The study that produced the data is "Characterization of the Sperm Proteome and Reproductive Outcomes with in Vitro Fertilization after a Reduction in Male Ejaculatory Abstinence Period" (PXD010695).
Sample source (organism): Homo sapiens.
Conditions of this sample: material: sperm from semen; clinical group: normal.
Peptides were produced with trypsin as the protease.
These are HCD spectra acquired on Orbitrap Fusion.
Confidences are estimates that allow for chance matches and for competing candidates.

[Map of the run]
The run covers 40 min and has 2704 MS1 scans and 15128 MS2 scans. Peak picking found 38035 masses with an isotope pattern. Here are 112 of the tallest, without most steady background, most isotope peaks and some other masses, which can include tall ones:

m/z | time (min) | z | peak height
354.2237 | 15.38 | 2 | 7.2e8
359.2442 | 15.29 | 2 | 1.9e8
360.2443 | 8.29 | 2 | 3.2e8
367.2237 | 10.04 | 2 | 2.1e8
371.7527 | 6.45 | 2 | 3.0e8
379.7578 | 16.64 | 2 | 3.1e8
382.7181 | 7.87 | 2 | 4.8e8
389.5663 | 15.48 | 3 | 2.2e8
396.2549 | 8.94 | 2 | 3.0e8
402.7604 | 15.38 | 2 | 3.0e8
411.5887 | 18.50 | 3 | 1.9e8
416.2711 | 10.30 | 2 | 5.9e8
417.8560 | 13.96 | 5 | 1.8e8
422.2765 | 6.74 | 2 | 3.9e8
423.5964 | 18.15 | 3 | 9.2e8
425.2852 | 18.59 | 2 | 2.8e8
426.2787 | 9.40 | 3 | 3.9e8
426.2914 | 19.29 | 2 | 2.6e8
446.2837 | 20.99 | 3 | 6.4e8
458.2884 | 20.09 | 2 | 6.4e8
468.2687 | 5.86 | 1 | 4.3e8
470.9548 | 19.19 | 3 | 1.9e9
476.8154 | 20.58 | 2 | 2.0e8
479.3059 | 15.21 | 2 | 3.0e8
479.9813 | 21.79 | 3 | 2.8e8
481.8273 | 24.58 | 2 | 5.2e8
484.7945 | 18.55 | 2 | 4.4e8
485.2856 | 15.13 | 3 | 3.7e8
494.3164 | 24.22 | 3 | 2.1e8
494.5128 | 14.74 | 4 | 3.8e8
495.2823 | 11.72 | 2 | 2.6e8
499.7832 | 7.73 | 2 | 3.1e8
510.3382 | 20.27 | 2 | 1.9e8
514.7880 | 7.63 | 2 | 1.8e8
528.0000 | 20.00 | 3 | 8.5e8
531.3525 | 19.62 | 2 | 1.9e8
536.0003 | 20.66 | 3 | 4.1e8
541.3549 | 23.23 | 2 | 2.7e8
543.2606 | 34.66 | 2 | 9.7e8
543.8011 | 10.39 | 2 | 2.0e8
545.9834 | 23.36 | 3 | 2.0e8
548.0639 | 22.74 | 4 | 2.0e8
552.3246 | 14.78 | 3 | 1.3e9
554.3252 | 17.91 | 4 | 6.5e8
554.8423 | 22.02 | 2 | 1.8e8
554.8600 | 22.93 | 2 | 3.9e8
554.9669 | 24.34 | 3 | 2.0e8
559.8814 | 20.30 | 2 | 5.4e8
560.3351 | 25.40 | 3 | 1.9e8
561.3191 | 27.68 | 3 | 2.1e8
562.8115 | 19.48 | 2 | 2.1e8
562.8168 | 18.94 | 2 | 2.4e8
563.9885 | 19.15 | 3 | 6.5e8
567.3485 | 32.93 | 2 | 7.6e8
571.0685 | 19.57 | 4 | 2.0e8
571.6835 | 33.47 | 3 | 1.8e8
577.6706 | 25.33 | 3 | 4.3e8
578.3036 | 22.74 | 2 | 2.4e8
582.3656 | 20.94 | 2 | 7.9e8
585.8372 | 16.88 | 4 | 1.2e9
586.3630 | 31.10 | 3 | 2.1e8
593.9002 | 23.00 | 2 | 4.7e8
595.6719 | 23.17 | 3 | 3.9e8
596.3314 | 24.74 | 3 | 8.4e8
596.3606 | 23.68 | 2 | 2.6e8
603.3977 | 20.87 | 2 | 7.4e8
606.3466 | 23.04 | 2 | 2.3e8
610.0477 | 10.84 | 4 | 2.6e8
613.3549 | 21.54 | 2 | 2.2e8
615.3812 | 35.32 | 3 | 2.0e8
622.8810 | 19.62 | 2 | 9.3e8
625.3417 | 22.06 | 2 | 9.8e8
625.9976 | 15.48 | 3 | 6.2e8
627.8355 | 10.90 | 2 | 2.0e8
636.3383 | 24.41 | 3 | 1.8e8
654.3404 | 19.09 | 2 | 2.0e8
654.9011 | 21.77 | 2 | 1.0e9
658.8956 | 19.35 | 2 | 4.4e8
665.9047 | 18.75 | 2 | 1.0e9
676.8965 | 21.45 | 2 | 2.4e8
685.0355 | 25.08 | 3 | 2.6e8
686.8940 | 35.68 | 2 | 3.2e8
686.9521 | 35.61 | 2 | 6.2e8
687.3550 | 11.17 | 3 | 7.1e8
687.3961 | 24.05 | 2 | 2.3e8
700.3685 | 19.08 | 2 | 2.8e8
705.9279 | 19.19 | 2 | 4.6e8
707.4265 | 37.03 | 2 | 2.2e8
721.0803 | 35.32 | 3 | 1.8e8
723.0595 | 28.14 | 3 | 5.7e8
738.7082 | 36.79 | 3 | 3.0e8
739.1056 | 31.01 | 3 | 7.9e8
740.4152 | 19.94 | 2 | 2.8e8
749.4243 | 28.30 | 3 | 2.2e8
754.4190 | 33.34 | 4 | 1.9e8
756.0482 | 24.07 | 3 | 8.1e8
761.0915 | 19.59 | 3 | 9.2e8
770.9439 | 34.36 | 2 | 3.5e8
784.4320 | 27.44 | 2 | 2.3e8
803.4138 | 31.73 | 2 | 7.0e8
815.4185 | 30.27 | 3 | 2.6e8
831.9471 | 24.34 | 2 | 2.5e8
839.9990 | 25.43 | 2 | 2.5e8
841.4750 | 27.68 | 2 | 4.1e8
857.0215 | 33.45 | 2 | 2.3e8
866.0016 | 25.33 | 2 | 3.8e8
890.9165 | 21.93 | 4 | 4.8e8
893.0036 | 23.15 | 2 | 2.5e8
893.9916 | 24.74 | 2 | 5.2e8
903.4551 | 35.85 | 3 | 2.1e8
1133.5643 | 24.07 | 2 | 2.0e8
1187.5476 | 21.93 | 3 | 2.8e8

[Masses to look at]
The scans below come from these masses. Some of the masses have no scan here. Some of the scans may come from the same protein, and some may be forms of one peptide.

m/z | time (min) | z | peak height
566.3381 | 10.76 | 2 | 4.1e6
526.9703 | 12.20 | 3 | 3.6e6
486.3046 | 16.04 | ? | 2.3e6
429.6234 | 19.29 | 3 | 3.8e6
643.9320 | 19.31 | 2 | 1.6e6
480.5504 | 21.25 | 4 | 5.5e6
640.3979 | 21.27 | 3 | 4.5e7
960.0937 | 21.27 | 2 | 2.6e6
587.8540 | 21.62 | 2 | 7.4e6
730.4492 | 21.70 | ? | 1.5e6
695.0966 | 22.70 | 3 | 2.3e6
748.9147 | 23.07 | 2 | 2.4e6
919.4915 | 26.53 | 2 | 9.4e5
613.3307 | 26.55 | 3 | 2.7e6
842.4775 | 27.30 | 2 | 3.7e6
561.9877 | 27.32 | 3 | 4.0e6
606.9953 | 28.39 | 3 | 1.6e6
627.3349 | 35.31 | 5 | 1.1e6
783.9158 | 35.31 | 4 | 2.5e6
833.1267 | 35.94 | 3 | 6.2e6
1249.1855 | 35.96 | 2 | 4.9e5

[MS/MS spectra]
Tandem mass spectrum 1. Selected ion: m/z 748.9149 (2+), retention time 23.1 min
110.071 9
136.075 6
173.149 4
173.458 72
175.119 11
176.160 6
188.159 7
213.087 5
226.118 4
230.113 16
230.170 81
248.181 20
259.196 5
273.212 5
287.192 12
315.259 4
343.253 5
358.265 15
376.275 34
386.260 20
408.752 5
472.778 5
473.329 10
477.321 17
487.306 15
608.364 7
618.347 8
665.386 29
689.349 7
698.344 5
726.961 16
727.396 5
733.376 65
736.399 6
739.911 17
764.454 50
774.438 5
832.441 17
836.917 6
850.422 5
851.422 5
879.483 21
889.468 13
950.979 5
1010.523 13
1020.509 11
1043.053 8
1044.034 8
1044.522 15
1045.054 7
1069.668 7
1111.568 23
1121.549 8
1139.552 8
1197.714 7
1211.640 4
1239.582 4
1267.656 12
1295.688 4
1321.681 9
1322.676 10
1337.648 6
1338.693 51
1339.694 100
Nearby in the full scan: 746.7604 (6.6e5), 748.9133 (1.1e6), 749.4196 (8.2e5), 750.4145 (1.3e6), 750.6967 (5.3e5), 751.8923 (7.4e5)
Call: [TMT6plex]-GVTMDVGMTK[TMT6plex] 0.99
Fragment ions:
110.071 9 unassigned
136.075 6 unassigned
173.149 4 unassigned
173.458 72 unassigned
175.119 11 unassigned
176.160 6 unassigned
188.159 7 unassigned
213.087 5 unassigned
226.118 4 unassigned
230.113 16 unassigned
230.170 81 intact tag
248.181 20 unassigned
259.196 5 a1
273.212 5 unassigned
287.192 12 b1
315.259 4 unassigned
343.253 5 unassigned
358.265 15 a2
376.275 34 y1
386.260 20 b2
408.752 5 unassigned
472.778 5 unassigned
473.329 10 unassigned
477.321 17 y2
487.306 15 b3
608.364 7 y3
618.347 8 b4
665.386 29 y4
689.349 7 unassigned
698.344 5 unassigned
726.961 16 unassigned
727.396 5 unassigned
733.376 65 b5
736.399 6 unassigned
739.911 17 precursor-H2O++
764.454 50 y5
774.438 5 unassigned
832.441 17 b6
836.917 6 unassigned
850.422 5 unassigned
851.422 5 unassigned
879.483 21 y6
889.468 13 b7
950.979 5 unassigned
1010.523 13 y7
1020.509 11 b8
1043.053 8 unassigned
1044.034 8 unassigned
1044.522 15 unassigned
1045.054 7 unassigned
1069.668 7 unassigned
1111.568 23 y8
1121.549 8 b9
1139.552 8 unassigned
1197.714 7 unassigned
1211.640 4 unassigned
1239.582 4 unassigned
1267.656 12 unassigned
1295.688 4 unassigned
1321.681 9 unassigned
1322.676 10 unassigned
1337.648 6 unassigned
1338.693 51 unassigned
1339.694 100 unassigned

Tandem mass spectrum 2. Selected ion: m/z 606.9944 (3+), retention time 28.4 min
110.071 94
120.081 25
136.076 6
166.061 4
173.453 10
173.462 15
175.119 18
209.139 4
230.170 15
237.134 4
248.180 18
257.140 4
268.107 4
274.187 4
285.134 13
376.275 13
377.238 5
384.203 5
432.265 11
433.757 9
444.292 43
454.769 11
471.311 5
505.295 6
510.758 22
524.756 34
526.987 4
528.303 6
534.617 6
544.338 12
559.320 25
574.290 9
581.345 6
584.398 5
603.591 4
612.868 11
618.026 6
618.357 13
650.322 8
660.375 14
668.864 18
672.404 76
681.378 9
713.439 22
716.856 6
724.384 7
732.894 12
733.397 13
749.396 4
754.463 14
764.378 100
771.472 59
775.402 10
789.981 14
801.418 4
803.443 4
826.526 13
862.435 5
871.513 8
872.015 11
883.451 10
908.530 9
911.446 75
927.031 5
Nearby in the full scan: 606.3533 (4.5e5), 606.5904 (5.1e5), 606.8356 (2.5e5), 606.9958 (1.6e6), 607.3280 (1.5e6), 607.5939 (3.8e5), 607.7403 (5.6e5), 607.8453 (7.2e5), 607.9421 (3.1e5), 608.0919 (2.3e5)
Call: [TMT6plex]-FQSGDFHVIN[Deamidated]GVLR 0.99
Fragment ions:
110.071 94 H immonium
120.081 25 F immonium
136.076 6 unassigned
166.061 4 unassigned
173.453 10 unassigned
173.462 15 unassigned
175.119 18 y1
209.139 4 int. HV-CO
230.170 15 intact tag
237.134 4 int. HV
248.180 18 unassigned
257.140 4 int. FH-CO
268.107 4 unassigned
274.187 4 unassigned
285.134 13 int. FH
376.275 13 unassigned
377.238 5 b1
384.203 5 int. FHV
432.265 11 unassigned
433.757 9 unassigned
444.292 43 y4
454.769 11 y8++
471.311 5 unassigned
505.295 6 b2
510.758 22 unassigned
524.756 34 b7++
526.987 4 unassigned
528.303 6 y9++
534.617 6 unassigned
544.338 12 unassigned
559.320 25 y5
574.290 9 b8++
581.345 6 unassigned
584.398 5 unassigned
603.591 4 unassigned
612.868 11 unassigned
618.026 6 unassigned
618.357 13 unassigned
650.322 8 unassigned
660.375 14 unassigned
668.864 18 unassigned
672.404 76 y6
681.378 9 unassigned
713.439 22 unassigned
716.856 6 b11++
724.384 7 unassigned
732.894 12 unassigned
733.397 13 unassigned
749.396 4 unassigned
754.463 14 unassigned
764.378 100 b5
771.472 59 y7
775.402 10 unassigned
789.981 14 unassigned
801.418 4 unassigned
803.443 4 unassigned
826.526 13 unassigned
862.435 5 unassigned
871.513 8 unassigned
872.015 11 unassigned
883.451 10 a6
908.530 9 y8
911.446 75 b6
927.031 5 unassigned

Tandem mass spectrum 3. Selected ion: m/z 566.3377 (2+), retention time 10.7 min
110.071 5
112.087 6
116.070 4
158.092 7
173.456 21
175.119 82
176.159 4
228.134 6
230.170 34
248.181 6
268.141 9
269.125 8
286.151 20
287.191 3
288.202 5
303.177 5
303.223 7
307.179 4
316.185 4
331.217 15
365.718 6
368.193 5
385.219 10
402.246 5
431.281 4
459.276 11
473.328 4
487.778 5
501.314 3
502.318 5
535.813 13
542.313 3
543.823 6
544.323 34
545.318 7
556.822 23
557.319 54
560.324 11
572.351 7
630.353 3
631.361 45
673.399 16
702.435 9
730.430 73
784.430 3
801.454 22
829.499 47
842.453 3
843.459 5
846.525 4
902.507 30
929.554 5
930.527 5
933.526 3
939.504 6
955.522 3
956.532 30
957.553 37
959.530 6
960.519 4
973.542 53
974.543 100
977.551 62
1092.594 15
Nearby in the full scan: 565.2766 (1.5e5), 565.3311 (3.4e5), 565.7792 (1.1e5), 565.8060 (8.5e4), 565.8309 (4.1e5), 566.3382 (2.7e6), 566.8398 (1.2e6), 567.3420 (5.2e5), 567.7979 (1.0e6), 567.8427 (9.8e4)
Call: [TMT6plex]-TQTAVVQR 0.99
Fragment ions:
110.071 5 unassigned
112.087 6 R-NH3 immonium
116.070 4 unassigned
158.092 7 y1-NH3
173.456 21 unassigned
175.119 82 y1
176.159 4 unassigned
228.134 6 int. VQ
230.170 34 intact tag
248.181 6 unassigned
268.141 9 unassigned
269.125 8 unassigned
286.151 20 y2-NH3
287.191 3 unassigned
288.202 5 unassigned
303.177 5 y2
303.223 7 a1
307.179 4 unassigned
316.185 4 unassigned
331.217 15 b1
365.718 6 unassigned
368.193 5 unassigned
385.219 10 y3-NH3
402.246 5 y3
431.281 4 a2
459.276 11 b2
473.328 4 unassigned
487.778 5 unassigned
501.314 3 y4
502.318 5 unassigned
535.813 13 unassigned
542.313 3 b3-H2O
543.823 6 unassigned
544.323 34 unassigned
545.318 7 unassigned
556.822 23 unassigned
557.319 54 unassigned
560.324 11 b3
572.351 7 y5
630.353 3 unassigned
631.361 45 b4
673.399 16 y6
702.435 9 a5
730.430 73 b5
784.430 3 y7-NH3
801.454 22 y7
829.499 47 b6
842.453 3 unassigned
843.459 5 unassigned
846.525 4 unassigned
902.507 30 unassigned
929.554 5 unassigned
930.527 5 unassigned
933.526 3 unassigned
939.504 6 unassigned
955.522 3 unassigned
956.532 30 unassigned
957.553 37 b7
959.530 6 unassigned
960.519 4 unassigned
973.542 53 unassigned
974.543 100 unassigned
977.551 62 unassigned
1092.594 15 unassigned

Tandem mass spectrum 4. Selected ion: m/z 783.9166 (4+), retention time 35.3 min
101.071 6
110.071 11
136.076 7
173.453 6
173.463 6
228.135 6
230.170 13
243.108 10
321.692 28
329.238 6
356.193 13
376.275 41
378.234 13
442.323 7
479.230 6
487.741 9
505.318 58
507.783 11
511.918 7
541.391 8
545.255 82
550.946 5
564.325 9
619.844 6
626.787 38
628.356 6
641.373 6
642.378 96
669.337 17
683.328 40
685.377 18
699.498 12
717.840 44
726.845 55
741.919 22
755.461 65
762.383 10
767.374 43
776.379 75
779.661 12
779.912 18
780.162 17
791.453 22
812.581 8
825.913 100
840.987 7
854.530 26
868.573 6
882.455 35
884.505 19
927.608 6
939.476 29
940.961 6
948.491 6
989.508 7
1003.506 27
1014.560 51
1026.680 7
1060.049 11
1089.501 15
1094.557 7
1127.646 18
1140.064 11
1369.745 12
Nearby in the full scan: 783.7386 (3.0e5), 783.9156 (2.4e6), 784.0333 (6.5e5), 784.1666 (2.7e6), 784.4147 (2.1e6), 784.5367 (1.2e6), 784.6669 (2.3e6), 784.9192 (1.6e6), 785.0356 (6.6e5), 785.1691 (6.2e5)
Call: [TMT6plex]-RMPC[Carbamidomethyl]AEDYLSVVLNQLC[Carbamidomethyl]VLHEK[TMT6plex] 0.99
Fragment ions:
101.071 6 Q immonium
110.071 11 H immonium
136.076 7 Y immonium
173.453 6 unassigned
173.463 6 unassigned
228.135 6 int. LN
230.170 13 intact tag
243.108 10 int. NQ
321.692 28 y3++
329.238 6 unassigned
356.193 13 int. LNQ
376.275 41 y1
378.234 13 y4++
442.323 7 unassigned
479.230 6 b6-NH3++
487.741 9 b6++
505.318 58 y2
507.783 11 y6++
511.918 7 unassigned
541.391 8 unassigned
545.255 82 b7++
550.946 5 unassigned
564.325 9 y7++
619.844 6 y8-NH3++
626.787 38 b8++
628.356 6 y8++
641.373 6 unassigned
642.378 96 y3
669.337 17 unassigned
683.328 40 b9++
685.377 18 y9++
699.498 12 unassigned
717.840 44 b10-H2O++
726.845 55 b10++
741.919 22 y10++
755.461 65 y4
762.383 10 unassigned
767.374 43 b11-H2O++
776.379 75 b11++
779.661 12 precursor-NH3++++
779.912 18 precursor-NH3++++ isotope
780.162 17 precursor-NH3++++ 2nd isotope
791.453 22 y11++
812.581 8 unassigned
825.913 100 b12++
840.987 7 y12++
854.530 26 y5
868.573 6 unassigned
882.455 35 b13++
884.505 19 y13++
927.608 6 unassigned
939.476 29 b14++
940.961 6 unassigned
948.491 6 unassigned
989.508 7 unassigned
1003.506 27 b15++
1014.560 51 y6
1026.680 7 unassigned
1060.049 11 b16++
1089.501 15 b7
1094.557 7 unassigned
1127.646 18 y7
1140.064 11 b17++
1369.745 12 y9

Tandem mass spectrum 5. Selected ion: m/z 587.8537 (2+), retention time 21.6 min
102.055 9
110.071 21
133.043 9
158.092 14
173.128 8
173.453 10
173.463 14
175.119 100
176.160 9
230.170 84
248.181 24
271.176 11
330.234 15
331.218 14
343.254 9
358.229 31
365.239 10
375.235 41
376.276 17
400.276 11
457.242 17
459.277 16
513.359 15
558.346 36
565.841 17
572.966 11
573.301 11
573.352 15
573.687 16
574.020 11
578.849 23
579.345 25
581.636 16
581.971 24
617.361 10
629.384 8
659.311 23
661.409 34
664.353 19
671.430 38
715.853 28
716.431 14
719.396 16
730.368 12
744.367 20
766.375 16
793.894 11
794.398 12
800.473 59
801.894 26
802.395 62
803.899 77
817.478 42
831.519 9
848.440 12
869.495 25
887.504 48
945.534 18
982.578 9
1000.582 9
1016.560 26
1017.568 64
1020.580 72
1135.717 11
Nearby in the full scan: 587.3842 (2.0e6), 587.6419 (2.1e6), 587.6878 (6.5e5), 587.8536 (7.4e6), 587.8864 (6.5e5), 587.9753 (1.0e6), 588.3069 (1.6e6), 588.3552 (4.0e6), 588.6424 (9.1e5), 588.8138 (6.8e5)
Call: [TMT6plex]-QTVLESIR 0.99
Fragment ions:
102.055 9 E immonium
110.071 21 unassigned
133.043 9 unassigned
158.092 14 y1-NH3
173.128 8 unassigned
173.453 10 unassigned
173.463 14 unassigned
175.119 100 y1
176.160 9 unassigned
230.170 84 intact tag
248.181 24 unassigned
271.176 11 y2-NH3
330.234 15 a1
331.218 14 unassigned
343.254 9 unassigned
358.229 31 b1
365.239 10 unassigned
375.235 41 y3
376.276 17 unassigned
400.276 11 unassigned
457.242 17 unassigned
459.277 16 b2
513.359 15 unassigned
558.346 36 b3
565.841 17 unassigned
572.966 11 unassigned
573.301 11 unassigned
573.352 15 unassigned
573.687 16 unassigned
574.020 11 unassigned
578.849 23 precursor-H2O++
579.345 25 precursor-NH3++
581.636 16 unassigned
581.971 24 unassigned
617.361 10 y5
629.384 8 unassigned
659.311 23 unassigned
661.409 34 unassigned
664.353 19 unassigned
671.430 38 b4
715.853 28 unassigned
716.431 14 y6
719.396 16 unassigned
730.368 12 unassigned
744.367 20 unassigned
766.375 16 unassigned
793.894 11 unassigned
794.398 12 unassigned
800.473 59 b5
801.894 26 unassigned
802.395 62 unassigned
803.899 77 unassigned
817.478 42 y7
831.519 9 unassigned
848.440 12 unassigned
869.495 25 b6-H2O
887.504 48 b6
945.534 18 unassigned
982.578 9 b7-H2O
1000.582 9 b7
1016.560 26 unassigned
1017.568 64 unassigned
1020.580 72 unassigned
1135.717 11 unassigned

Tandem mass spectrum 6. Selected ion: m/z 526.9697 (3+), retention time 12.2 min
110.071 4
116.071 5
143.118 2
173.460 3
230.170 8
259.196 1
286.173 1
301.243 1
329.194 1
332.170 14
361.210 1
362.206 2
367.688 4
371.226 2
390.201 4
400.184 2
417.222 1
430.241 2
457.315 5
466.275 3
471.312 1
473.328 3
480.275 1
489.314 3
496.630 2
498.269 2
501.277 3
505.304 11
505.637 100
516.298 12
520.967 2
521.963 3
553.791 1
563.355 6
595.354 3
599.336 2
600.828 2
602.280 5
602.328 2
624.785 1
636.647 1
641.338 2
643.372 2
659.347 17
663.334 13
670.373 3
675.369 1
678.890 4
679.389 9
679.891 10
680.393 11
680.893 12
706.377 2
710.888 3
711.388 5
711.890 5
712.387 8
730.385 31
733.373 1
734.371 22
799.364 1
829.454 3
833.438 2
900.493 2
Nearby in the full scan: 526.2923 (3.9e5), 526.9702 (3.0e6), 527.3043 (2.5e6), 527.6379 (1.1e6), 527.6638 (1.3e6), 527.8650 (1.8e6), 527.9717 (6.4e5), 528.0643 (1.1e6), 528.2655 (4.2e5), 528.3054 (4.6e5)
Call: [TMT6plex]-C[Carbamidomethyl]PDK[TMT6plex]M[Oxidation]PK[TMT6plex] 0.90
Fragment ions:
110.071 4 unassigned
116.071 5 unassigned
143.118 2 unassigned
173.460 3 unassigned
230.170 8 intact tag
259.196 1 unassigned
286.173 1 unassigned
301.243 1 unassigned
329.194 1 unassigned
332.170 14 unassigned
361.210 1 unassigned
362.206 2 a1
367.688 4 unassigned
371.226 2 unassigned
390.201 4 b1
400.184 2 unassigned
417.222 1 unassigned
430.241 2 unassigned
457.315 5 y4-CH4SO++
466.275 3 unassigned
471.312 1 unassigned
473.328 3 y2
480.275 1 b4++
489.314 3 y4++
496.630 2 unassigned
498.269 2 unassigned
501.277 3 unassigned
505.304 11 unassigned
505.637 100 precursor-CH4SO+++
516.298 12 unassigned
520.967 2 precursor-H2O+++
521.963 3 unassigned
553.791 1 b5++
563.355 6 y6-CH4SO++
595.354 3 y6++
599.336 2 unassigned
600.828 2 unassigned
602.280 5 b3
602.328 2 unassigned
624.785 1 unassigned
636.647 1 unassigned
641.338 2 unassigned
643.372 2 unassigned
659.347 17 unassigned
663.334 13 unassigned
670.373 3 unassigned
675.369 1 unassigned
678.890 4 unassigned
679.389 9 unassigned
679.891 10 unassigned
680.393 11 unassigned
680.893 12 unassigned
706.377 2 unassigned
710.888 3 unassigned
711.388 5 unassigned
711.890 5 unassigned
712.387 8 unassigned
730.385 31 unassigned
733.373 1 unassigned
734.371 22 unassigned
799.364 1 unassigned
829.454 3 unassigned
833.438 2 unassigned
900.493 2 unassigned

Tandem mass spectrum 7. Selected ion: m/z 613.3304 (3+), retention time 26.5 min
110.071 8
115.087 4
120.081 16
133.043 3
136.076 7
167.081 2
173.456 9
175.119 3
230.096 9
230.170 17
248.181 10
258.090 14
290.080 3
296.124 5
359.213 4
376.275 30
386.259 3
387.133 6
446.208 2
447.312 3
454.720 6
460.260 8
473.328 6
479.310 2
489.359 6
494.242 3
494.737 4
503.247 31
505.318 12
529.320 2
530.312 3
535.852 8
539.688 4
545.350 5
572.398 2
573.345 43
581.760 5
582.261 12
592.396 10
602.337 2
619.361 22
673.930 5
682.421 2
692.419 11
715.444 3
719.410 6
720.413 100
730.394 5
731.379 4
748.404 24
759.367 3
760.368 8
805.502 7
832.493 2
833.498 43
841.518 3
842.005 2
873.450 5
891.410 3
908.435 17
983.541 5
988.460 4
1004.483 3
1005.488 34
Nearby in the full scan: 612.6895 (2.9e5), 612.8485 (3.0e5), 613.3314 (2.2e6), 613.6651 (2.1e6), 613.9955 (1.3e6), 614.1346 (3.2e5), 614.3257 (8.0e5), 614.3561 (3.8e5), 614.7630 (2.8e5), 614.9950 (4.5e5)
Call: [TMT6plex]-ETLFIPC[Carbamidomethyl]ENEK[TMT6plex] 0.99
Fragment ions:
110.071 8 unassigned
115.087 4 unassigned
120.081 16 F immonium
133.043 3 C(cam) immonium
136.076 7 unassigned
167.081 2 unassigned
173.456 9 unassigned
175.119 3 unassigned
230.096 9 int. PC[Carbamidomethyl]-CO
230.170 17 intact tag
248.181 10 unassigned
258.090 14 int. PC[Carbamidomethyl]
290.080 3 int. C[Carbamidomethyl]E
296.124 5 unassigned
359.213 4 b1
376.275 30 y1
386.259 3 unassigned
387.133 6 int. PC[Carbamidomethyl]E
446.208 2 y5-NH3++
447.312 3 unassigned
454.720 6 y5++
460.260 8 b2
473.328 6 unassigned
479.310 2 unassigned
489.359 6 unassigned
494.242 3 y6-H2O++
494.737 4 y6-NH3++
503.247 31 y6++
505.318 12 y2
529.320 2 unassigned
530.312 3 unassigned
535.852 8 unassigned
539.688 4 unassigned
545.350 5 a3
572.398 2 unassigned
573.345 43 b3
581.760 5 unassigned
582.261 12 unassigned
592.396 10 unassigned
602.337 2 y3-NH3
619.361 22 y3
673.930 5 unassigned
682.421 2 unassigned
692.419 11 a4
715.444 3 unassigned
719.410 6 unassigned
720.413 100 b4
730.394 5 y4-H2O
731.379 4 y4-NH3
748.404 24 y4
759.367 3 unassigned
760.368 8 unassigned
805.502 7 a5
832.493 2 unassigned
833.498 43 b5
841.518 3 unassigned
842.005 2 unassigned
873.450 5 unassigned
891.410 3 y5-NH3
908.435 17 y5
983.541 5 unassigned
988.460 4 y6-NH3
1004.483 3 unassigned
1005.488 34 y6

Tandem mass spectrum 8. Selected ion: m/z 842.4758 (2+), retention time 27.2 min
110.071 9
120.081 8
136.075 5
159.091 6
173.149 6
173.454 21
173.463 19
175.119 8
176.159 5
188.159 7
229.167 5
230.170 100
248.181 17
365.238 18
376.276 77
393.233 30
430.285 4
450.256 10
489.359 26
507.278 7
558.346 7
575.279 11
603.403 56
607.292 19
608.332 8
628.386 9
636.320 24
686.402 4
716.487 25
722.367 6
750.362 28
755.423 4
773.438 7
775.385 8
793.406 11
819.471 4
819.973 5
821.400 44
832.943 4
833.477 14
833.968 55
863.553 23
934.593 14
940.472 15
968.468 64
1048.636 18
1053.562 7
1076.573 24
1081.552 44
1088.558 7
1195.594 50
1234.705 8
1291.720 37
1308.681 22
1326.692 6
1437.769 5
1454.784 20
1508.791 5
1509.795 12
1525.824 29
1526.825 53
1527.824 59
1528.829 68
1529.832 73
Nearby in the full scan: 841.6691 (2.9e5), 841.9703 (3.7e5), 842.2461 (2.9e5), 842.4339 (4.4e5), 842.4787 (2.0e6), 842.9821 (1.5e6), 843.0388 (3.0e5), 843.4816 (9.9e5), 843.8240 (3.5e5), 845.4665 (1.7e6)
Call: [TMT6plex]-YGGENAFINIK[TMT6plex] 0.99
Fragment ions:
110.071 9 unassigned
120.081 8 F immonium
136.075 5 Y immonium
159.091 6 unassigned
173.149 6 unassigned
173.454 21 unassigned
173.463 19 unassigned
175.119 8 unassigned
176.159 5 unassigned
188.159 7 unassigned
229.167 5 unassigned
230.170 100 intact tag
248.181 17 unassigned
365.238 18 a1
376.276 77 y1
393.233 30 b1
430.285 4 unassigned
450.256 10 b2
489.359 26 y2
507.278 7 b3
558.346 7 unassigned
575.279 11 unassigned
603.403 56 y3
607.292 19 unassigned
608.332 8 unassigned
628.386 9 unassigned
636.320 24 b4
686.402 4 unassigned
716.487 25 y4
722.367 6 a5
750.362 28 b5
755.423 4 unassigned
773.438 7 unassigned
775.385 8 unassigned
793.406 11 a6
819.471 4 unassigned
819.973 5 unassigned
821.400 44 b6
832.943 4 unassigned
833.477 14 precursor-H2O++
833.968 55 precursor-NH3++
863.553 23 y5
934.593 14 y6
940.472 15 a7
968.468 64 b7
1048.636 18 y7
1053.562 7 a8
1076.573 24 unassigned
1081.552 44 b8
1088.558 7 unassigned
1195.594 50 b9
1234.705 8 y9
1291.720 37 y10
1308.681 22 b10
1326.692 6 unassigned
1437.769 5 unassigned
1454.784 20 unassigned
1508.791 5 unassigned
1509.795 12 unassigned
1525.824 29 unassigned
1526.825 53 unassigned
1527.824 59 unassigned
1528.829 68 unassigned
1529.832 73 unassigned

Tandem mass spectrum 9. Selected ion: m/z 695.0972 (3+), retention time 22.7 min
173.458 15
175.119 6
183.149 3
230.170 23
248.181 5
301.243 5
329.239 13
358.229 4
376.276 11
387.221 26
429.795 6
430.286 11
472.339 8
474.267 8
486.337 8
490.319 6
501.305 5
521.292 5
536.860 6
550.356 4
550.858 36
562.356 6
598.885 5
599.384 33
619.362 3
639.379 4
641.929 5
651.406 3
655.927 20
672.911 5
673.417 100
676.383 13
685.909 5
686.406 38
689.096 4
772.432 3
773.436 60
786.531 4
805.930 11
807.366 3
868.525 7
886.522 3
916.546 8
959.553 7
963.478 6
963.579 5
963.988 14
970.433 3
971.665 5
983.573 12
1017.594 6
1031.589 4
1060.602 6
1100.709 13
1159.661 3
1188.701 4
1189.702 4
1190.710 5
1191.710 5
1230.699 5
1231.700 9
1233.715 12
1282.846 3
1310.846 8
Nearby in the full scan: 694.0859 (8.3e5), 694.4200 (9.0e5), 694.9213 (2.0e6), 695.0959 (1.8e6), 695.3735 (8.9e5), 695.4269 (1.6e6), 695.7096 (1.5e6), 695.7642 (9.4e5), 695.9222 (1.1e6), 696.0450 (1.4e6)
Call: [TMT6plex]-K[TMT6plex]ITGIEPLPGENK[TMT6plex] 0.99
Fragment ions:
173.458 15 unassigned
175.119 6 unassigned
183.149 3 unassigned
230.170 23 intact tag
248.181 5 unassigned
301.243 5 unassigned
329.239 13 unassigned
358.229 4 unassigned
376.276 11 y1
387.221 26 y5++
429.795 6 b4++
430.286 11 unassigned
472.339 8 unassigned
474.267 8 unassigned
486.337 8 b5++
490.319 6 y2
501.305 5 unassigned
521.292 5 unassigned
536.860 6 unassigned
550.356 4 unassigned
550.858 36 b6++
562.356 6 unassigned
598.885 5 unassigned
599.384 33 b7++
619.362 3 y3
639.379 4 unassigned
641.929 5 unassigned
651.406 3 unassigned
655.927 20 b8++
672.911 5 unassigned
673.417 100 unassigned
676.383 13 y4
685.909 5 unassigned
686.406 38 unassigned
689.096 4 precursor-H2O+++
772.432 3 unassigned
773.436 60 y5
786.531 4 unassigned
805.930 11 unassigned
807.366 3 unassigned
868.525 7 unassigned
886.522 3 y6
916.546 8 unassigned
959.553 7 unassigned
963.478 6 unassigned
963.579 5 unassigned
963.988 14 unassigned
970.433 3 unassigned
971.665 5 b5
983.573 12 y7
1017.594 6 unassigned
1031.589 4 unassigned
1060.602 6 unassigned
1100.709 13 b6
1159.661 3 unassigned
1188.701 4 unassigned
1189.702 4 unassigned
1190.710 5 unassigned
1191.710 5 unassigned
1230.699 5 unassigned
1231.700 9 unassigned
1233.715 12 unassigned
1282.846 3 a8
1310.846 8 b8

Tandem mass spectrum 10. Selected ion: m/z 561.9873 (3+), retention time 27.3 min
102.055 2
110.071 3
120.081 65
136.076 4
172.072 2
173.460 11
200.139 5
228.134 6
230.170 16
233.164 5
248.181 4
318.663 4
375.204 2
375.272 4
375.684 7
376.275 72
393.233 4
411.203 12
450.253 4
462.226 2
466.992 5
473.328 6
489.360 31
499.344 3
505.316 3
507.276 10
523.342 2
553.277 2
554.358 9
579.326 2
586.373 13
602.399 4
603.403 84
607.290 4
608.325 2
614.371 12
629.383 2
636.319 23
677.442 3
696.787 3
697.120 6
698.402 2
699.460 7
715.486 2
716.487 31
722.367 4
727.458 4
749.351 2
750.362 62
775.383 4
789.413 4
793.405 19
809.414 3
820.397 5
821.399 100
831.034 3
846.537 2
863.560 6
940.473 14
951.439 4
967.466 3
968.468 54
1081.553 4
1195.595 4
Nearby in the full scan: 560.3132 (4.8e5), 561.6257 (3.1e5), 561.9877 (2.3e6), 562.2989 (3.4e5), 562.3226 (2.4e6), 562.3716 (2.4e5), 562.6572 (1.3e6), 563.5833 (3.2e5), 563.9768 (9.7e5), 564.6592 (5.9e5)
The same neutral mass as scan 8, at another charge and at about the same time. Shared peaks include scan 8's b7, b8, b9, y1, y2, y3, y4 and y5.
Call: [TMT6plex]-YGGENAFINIK[TMT6plex] 0.99
Fragment ions:
102.055 2 E immonium
110.071 3 unassigned
120.081 65 F immonium
136.076 4 Y immonium
172.072 2 unassigned
173.460 11 unassigned
200.139 5 int. IN-CO
228.134 6 int. IN
230.170 16 intact tag
233.164 5 unassigned
248.181 4 unassigned
318.663 4 unassigned
375.204 2 int. FIN
375.272 4 unassigned
375.684 7 unassigned
376.275 72 y1
393.233 4 b1
411.203 12 unassigned
450.253 4 b2
462.226 2 unassigned
466.992 5 unassigned
473.328 6 unassigned
489.360 31 y2
499.344 3 unassigned
505.316 3 unassigned
507.276 10 b3
523.342 2 unassigned
553.277 2 unassigned
554.358 9 unassigned
579.326 2 unassigned
586.373 13 y3-NH3
602.399 4 unassigned
603.403 84 y3
607.290 4 unassigned
608.325 2 a4
614.371 12 unassigned
629.383 2 unassigned
636.319 23 b4
677.442 3 unassigned
696.787 3 unassigned
697.120 6 unassigned
698.402 2 unassigned
699.460 7 y4-NH3
715.486 2 unassigned
716.487 31 y4
722.367 4 a5
727.458 4 unassigned
749.351 2 unassigned
750.362 62 b5
775.383 4 unassigned
789.413 4 unassigned
793.405 19 a6
809.414 3 unassigned
820.397 5 unassigned
821.399 100 b6
831.034 3 unassigned
846.537 2 unassigned
863.560 6 y5
940.473 14 a7
951.439 4 b7-NH3
967.466 3 unassigned
968.468 54 b7
1081.553 4 b8
1195.595 4 b9

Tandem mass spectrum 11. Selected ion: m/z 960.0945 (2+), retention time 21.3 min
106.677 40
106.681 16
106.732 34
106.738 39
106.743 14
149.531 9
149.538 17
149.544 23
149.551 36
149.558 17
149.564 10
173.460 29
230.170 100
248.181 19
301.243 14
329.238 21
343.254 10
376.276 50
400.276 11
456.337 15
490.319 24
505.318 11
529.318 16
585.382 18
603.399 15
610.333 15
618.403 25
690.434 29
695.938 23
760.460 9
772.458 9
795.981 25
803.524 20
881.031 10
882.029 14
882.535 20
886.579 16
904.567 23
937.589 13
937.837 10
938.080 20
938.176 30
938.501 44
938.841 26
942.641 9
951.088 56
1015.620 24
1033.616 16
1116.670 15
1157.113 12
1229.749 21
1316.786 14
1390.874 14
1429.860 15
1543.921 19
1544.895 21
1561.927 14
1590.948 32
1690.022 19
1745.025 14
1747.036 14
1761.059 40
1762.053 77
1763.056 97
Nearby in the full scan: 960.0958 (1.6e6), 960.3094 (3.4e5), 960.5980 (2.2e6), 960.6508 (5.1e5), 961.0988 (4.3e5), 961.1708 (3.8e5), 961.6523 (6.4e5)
Call: [TMT6plex]-VAEK[TMT6plex]ETLSLNK[TMT6plex] 0.99
Fragment ions:
106.677 40 unassigned
106.681 16 unassigned
106.732 34 unassigned
106.738 39 unassigned
106.743 14 unassigned
149.531 9 unassigned
149.538 17 unassigned
149.544 23 unassigned
149.551 36 unassigned
149.558 17 unassigned
149.564 10 unassigned
173.460 29 unassigned
230.170 100 intact tag
248.181 19 unassigned
301.243 14 a1
329.238 21 b1
343.254 10 unassigned
376.276 50 y1
400.276 11 b2
456.337 15 unassigned
490.319 24 y2
505.318 11 unassigned
529.318 16 b3
585.382 18 unassigned
603.399 15 y3
610.333 15 unassigned
618.403 25 unassigned
690.434 29 y4
695.938 23 y8++
760.460 9 y9++
772.458 9 b10++
795.981 25 y10++
803.524 20 y5
881.031 10 unassigned
882.029 14 unassigned
882.535 20 unassigned
886.579 16 b4
904.567 23 y6
937.589 13 unassigned
937.837 10 unassigned
938.080 20 unassigned
938.176 30 unassigned
938.501 44 unassigned
938.841 26 unassigned
942.641 9 unassigned
951.088 56 precursor-H2O++
1015.620 24 b5
1033.616 16 y7
1116.670 15 b6
1157.113 12 unassigned
1229.749 21 b7
1316.786 14 b8
1390.874 14 y8
1429.860 15 b9
1543.921 19 b10
1544.895 21 unassigned
1561.927 14 unassigned
1590.948 32 y10
1690.022 19 unassigned
1745.025 14 unassigned
1747.036 14 unassigned
1761.059 40 unassigned
1762.053 77 unassigned
1763.056 97 unassigned

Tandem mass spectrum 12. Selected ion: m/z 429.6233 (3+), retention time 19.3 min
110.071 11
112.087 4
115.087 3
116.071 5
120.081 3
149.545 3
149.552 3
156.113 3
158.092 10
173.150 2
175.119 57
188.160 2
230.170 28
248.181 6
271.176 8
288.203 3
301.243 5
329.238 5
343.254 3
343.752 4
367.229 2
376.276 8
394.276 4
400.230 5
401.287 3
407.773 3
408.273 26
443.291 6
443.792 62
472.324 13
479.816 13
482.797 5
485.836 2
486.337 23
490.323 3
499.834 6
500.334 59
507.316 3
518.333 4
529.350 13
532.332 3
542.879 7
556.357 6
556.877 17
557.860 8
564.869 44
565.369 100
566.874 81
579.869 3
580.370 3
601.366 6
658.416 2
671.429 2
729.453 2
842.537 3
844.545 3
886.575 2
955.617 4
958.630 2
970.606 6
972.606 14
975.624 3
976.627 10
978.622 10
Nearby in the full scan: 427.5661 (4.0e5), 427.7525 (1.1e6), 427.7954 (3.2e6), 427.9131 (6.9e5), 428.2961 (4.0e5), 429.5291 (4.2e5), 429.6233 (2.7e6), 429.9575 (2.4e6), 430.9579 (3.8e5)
Call: [TMT6plex]-VK[TMT6plex]EALLR 0.99
Fragment ions:
110.071 11 unassigned
112.087 4 R-NH3 immonium
115.087 3 unassigned
116.071 5 unassigned
120.081 3 unassigned
149.545 3 unassigned
149.552 3 unassigned
156.113 3 unassigned
158.092 10 y1-NH3
173.150 2 unassigned
175.119 57 y1
188.160 2 unassigned
230.170 28 intact tag
248.181 6 unassigned
271.176 8 y2-NH3
288.203 3 y2
301.243 5 a1
329.238 5 b1
343.254 3 unassigned
343.752 4 b2++
367.229 2 unassigned
376.276 8 unassigned
394.276 4 unassigned
400.230 5 unassigned
401.287 3 y3
407.773 3 unassigned
408.273 26 b3++
443.291 6 unassigned
443.792 62 b4++
472.324 13 y4
479.816 13 y6++
482.797 5 unassigned
485.836 2 unassigned
486.337 23 unassigned
490.323 3 unassigned
499.834 6 unassigned
500.334 59 b5++
507.316 3 unassigned
518.333 4 unassigned
529.350 13 unassigned
532.332 3 unassigned
542.879 7 unassigned
556.357 6 unassigned
556.877 17 b6++
557.860 8 unassigned
564.869 44 unassigned
565.369 100 unassigned
566.874 81 unassigned
579.869 3 unassigned
580.370 3 unassigned
601.366 6 y5
658.416 2 unassigned
671.429 2 int. K[TMT6plex]EAL
729.453 2 unassigned
842.537 3 unassigned
844.545 3 unassigned
886.575 2 b4
955.617 4 unassigned
958.630 2 y6
970.606 6 unassigned
972.606 14 unassigned
975.624 3 unassigned
976.627 10 unassigned
978.622 10 unassigned

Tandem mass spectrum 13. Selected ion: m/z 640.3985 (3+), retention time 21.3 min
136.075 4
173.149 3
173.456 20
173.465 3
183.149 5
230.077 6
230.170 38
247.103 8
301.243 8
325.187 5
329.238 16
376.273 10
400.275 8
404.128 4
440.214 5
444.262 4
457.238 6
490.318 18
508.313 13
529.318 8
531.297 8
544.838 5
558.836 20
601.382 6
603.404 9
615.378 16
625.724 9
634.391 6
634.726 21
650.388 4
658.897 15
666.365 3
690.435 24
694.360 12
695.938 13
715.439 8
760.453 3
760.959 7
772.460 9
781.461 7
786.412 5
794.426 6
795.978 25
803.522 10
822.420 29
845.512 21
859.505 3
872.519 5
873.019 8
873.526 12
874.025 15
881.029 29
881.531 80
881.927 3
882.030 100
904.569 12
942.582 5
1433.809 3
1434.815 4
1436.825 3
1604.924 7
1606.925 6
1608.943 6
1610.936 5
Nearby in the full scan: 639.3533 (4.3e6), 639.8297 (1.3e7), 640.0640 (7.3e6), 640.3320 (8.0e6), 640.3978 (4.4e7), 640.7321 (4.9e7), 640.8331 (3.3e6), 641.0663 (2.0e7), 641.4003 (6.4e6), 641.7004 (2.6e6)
Same neutral mass as scan 11, in a different charge state and at about the same time. Shared peaks include scan 11's y2, y3, y4, y5, y6, y8++, y9++ and y10++.
Call: [TMT6plex]-VAEK[TMT6plex]ETLSLNK[TMT6plex] 0.99
Fragment ions:
136.075 4 unassigned
173.149 3 unassigned
173.456 20 unassigned
173.465 3 unassigned
183.149 5 unassigned
230.077 6 unassigned
230.170 38 intact tag
247.103 8 unassigned
301.243 8 a1
325.187 5 unassigned
329.238 16 b1
376.273 10 y1
400.275 8 b2
404.128 4 unassigned
440.214 5 unassigned
444.262 4 unassigned
457.238 6 unassigned
490.318 18 y2
508.313 13 b5++
529.318 8 b3
531.297 8 unassigned
544.838 5 unassigned
558.836 20 b6++
601.382 6 unassigned
603.404 9 y3
615.378 16 b7++
625.724 9 unassigned
634.391 6 precursor-H2O+++
634.726 21 precursor-NH3+++
650.388 4 b8-NH3++
658.897 15 b8++
666.365 3 unassigned
690.435 24 y4
694.360 12 unassigned
695.938 13 y8++
715.439 8 b9++
760.453 3 y9++
760.959 7 unassigned
772.460 9 b10++
781.461 7 unassigned
786.412 5 unassigned
794.426 6 unassigned
795.978 25 y10++
803.522 10 y5
822.420 29 unassigned
845.512 21 unassigned
859.505 3 unassigned
872.519 5 unassigned
873.019 8 unassigned
873.526 12 unassigned
874.025 15 unassigned
881.029 29 unassigned
881.531 80 unassigned
881.927 3 unassigned
882.030 100 unassigned
904.569 12 y6
942.582 5 unassigned
1433.809 3 unassigned
1434.815 4 unassigned
1436.825 3 unassigned
1604.924 7 unassigned
1606.925 6 unassigned
1608.943 6 unassigned
1610.936 5 unassigned

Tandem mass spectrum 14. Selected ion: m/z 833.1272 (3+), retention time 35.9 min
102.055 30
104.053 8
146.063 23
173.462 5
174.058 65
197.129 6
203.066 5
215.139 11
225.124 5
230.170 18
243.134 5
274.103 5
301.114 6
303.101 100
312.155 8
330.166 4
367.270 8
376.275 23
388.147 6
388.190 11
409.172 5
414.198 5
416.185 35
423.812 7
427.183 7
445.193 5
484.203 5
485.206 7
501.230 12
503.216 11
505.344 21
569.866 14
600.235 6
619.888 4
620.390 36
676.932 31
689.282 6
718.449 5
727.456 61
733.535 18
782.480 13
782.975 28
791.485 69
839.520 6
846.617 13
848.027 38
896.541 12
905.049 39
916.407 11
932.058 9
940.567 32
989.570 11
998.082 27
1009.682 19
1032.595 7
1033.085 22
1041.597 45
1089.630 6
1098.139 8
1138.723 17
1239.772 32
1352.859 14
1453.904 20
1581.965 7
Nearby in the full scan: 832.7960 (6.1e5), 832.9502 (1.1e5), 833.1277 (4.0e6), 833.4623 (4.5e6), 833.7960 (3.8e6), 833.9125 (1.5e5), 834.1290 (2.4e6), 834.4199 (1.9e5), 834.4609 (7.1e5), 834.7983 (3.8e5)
Call: [Acetyl]-MELSDANLQTLTEYLK[TMT6plex]K[TMT6plex] 0.99
Fragment ions:
102.055 30 E immonium
104.053 8 M immonium
146.063 23 a1
173.462 5 unassigned
174.058 65 b1
197.129 6 int. TL-H2O
203.066 5 int. SD
215.139 11 int. TL
225.124 5 int. EL-H2O
230.170 18 intact tag
243.134 5 int. EL
274.103 5 int. SDA
301.114 6 int. DAN
303.101 100 b2
312.155 8 int. ELS-H2O
330.166 4 int. ELS
367.270 8 y2++
376.275 23 y1
388.147 6 int. SDAN
388.190 11 a3
409.172 5 unassigned
414.198 5 int. DANL
416.185 35 b3
423.812 7 y3++
427.183 7 unassigned
445.193 5 int. ELSD
484.203 5 unassigned
485.206 7 b4-H2O
501.230 12 unassigned
503.216 11 b4
505.344 21 y4++
569.866 14 y5++
600.235 6 b5-H2O
619.888 4 unassigned
620.390 36 y6++
676.932 31 y7++
689.282 6 b6
718.449 5 y8-H2O++
727.456 61 y8++
733.535 18 y2
782.480 13 y9-H2O++
782.975 28 y9-NH3++
791.485 69 y9++
839.520 6 y10-NH3++
846.617 13 y3
848.027 38 y10++
896.541 12 y11-NH3++
905.049 39 y11++
916.407 11 b8
932.058 9 y12-NH3++
940.567 32 y12++
989.570 11 y13-NH3++
998.082 27 y13++
1009.682 19 y4
1032.595 7 y14-H2O++
1033.085 22 y14-NH3++
1041.597 45 y14++
1089.630 6 y15-NH3++
1098.139 8 y15++
1138.723 17 y5
1239.772 32 y6
1352.859 14 y7
1453.904 20 y8
1581.965 7 y9

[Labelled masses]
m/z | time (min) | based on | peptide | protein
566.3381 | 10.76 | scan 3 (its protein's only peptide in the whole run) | [TMT6plex]-TQTAVVQR | FLOT2 (rests on one peptide)
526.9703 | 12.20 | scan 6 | [TMT6plex]-C[Carbamidomethyl]PDK[TMT6plex]M[Oxidation]PK[TMT6plex] | PACRG
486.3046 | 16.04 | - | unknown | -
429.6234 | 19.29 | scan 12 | [TMT6plex]-VK[TMT6plex]EALLR | NGLY1
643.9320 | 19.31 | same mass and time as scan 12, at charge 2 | [TMT6plex]-VK[TMT6plex]EALLR | NGLY1
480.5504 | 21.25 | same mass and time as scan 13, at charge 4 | [TMT6plex]-VAEK[TMT6plex]ETLSLNK[TMT6plex] | PACRG
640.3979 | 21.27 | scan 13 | [TMT6plex]-VAEK[TMT6plex]ETLSLNK[TMT6plex] | PACRG
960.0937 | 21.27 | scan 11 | [TMT6plex]-VAEK[TMT6plex]ETLSLNK[TMT6plex] | PACRG
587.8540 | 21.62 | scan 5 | [TMT6plex]-QTVLESIR | ATAD3A (or a close relative)
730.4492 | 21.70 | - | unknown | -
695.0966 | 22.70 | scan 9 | [TMT6plex]-K[TMT6plex]ITGIEPLPGENK[TMT6plex] | WDR44
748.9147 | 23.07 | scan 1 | [TMT6plex]-GVTMDVGMTK[TMT6plex] | HBS1L
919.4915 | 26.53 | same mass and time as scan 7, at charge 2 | [TMT6plex]-ETLFIPC[Carbamidomethyl]ENEK[TMT6plex] | NGLY1
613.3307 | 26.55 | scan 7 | [TMT6plex]-ETLFIPC[Carbamidomethyl]ENEK[TMT6plex] | NGLY1
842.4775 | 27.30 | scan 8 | [TMT6plex]-YGGENAFINIK[TMT6plex] | PACRG
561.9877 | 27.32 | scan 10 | [TMT6plex]-YGGENAFINIK[TMT6plex] | PACRG
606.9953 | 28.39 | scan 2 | [TMT6plex]-FQSGDFHVIN[Deamidated]GVLR | CSE1L
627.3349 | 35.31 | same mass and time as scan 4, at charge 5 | [TMT6plex]-RMPC[Carbamidomethyl]AEDYLSVVLNQLC[Carbamidomethyl]VLHEK[TMT6plex] | ALB
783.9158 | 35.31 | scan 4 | [TMT6plex]-RMPC[Carbamidomethyl]AEDYLSVVLNQLC[Carbamidomethyl]VLHEK[TMT6plex] | ALB
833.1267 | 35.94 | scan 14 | [Acetyl]-MELSDANLQTLTEYLK[TMT6plex]K[TMT6plex] | CSE1L
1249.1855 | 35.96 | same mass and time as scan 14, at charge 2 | [Acetyl]-MELSDANLQTLTEYLK[TMT6plex]K[TMT6plex] | CSE1L

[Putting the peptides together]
- Scans 2 and 14: 2 peptides of Exportin-2 (CSE1L, P55060). These scans cover residues 1-17 and 138-151 of its 971 residues.
- Scans 6, 8, 10, 11 and 13: 3 peptides of Parkin coregulated gene protein (PACRG, Q96M98). These scans cover residues 2-19 and 274-284 of its 296 residues.
- Scans 7 and 12: 2 peptides of Peptide-N(4)-(N-acetyl-beta-glucosaminyl)asparagine amidase (NGLY1, Q96IV0). These scans cover residues 405-411 and 478-488 of its 654 residues.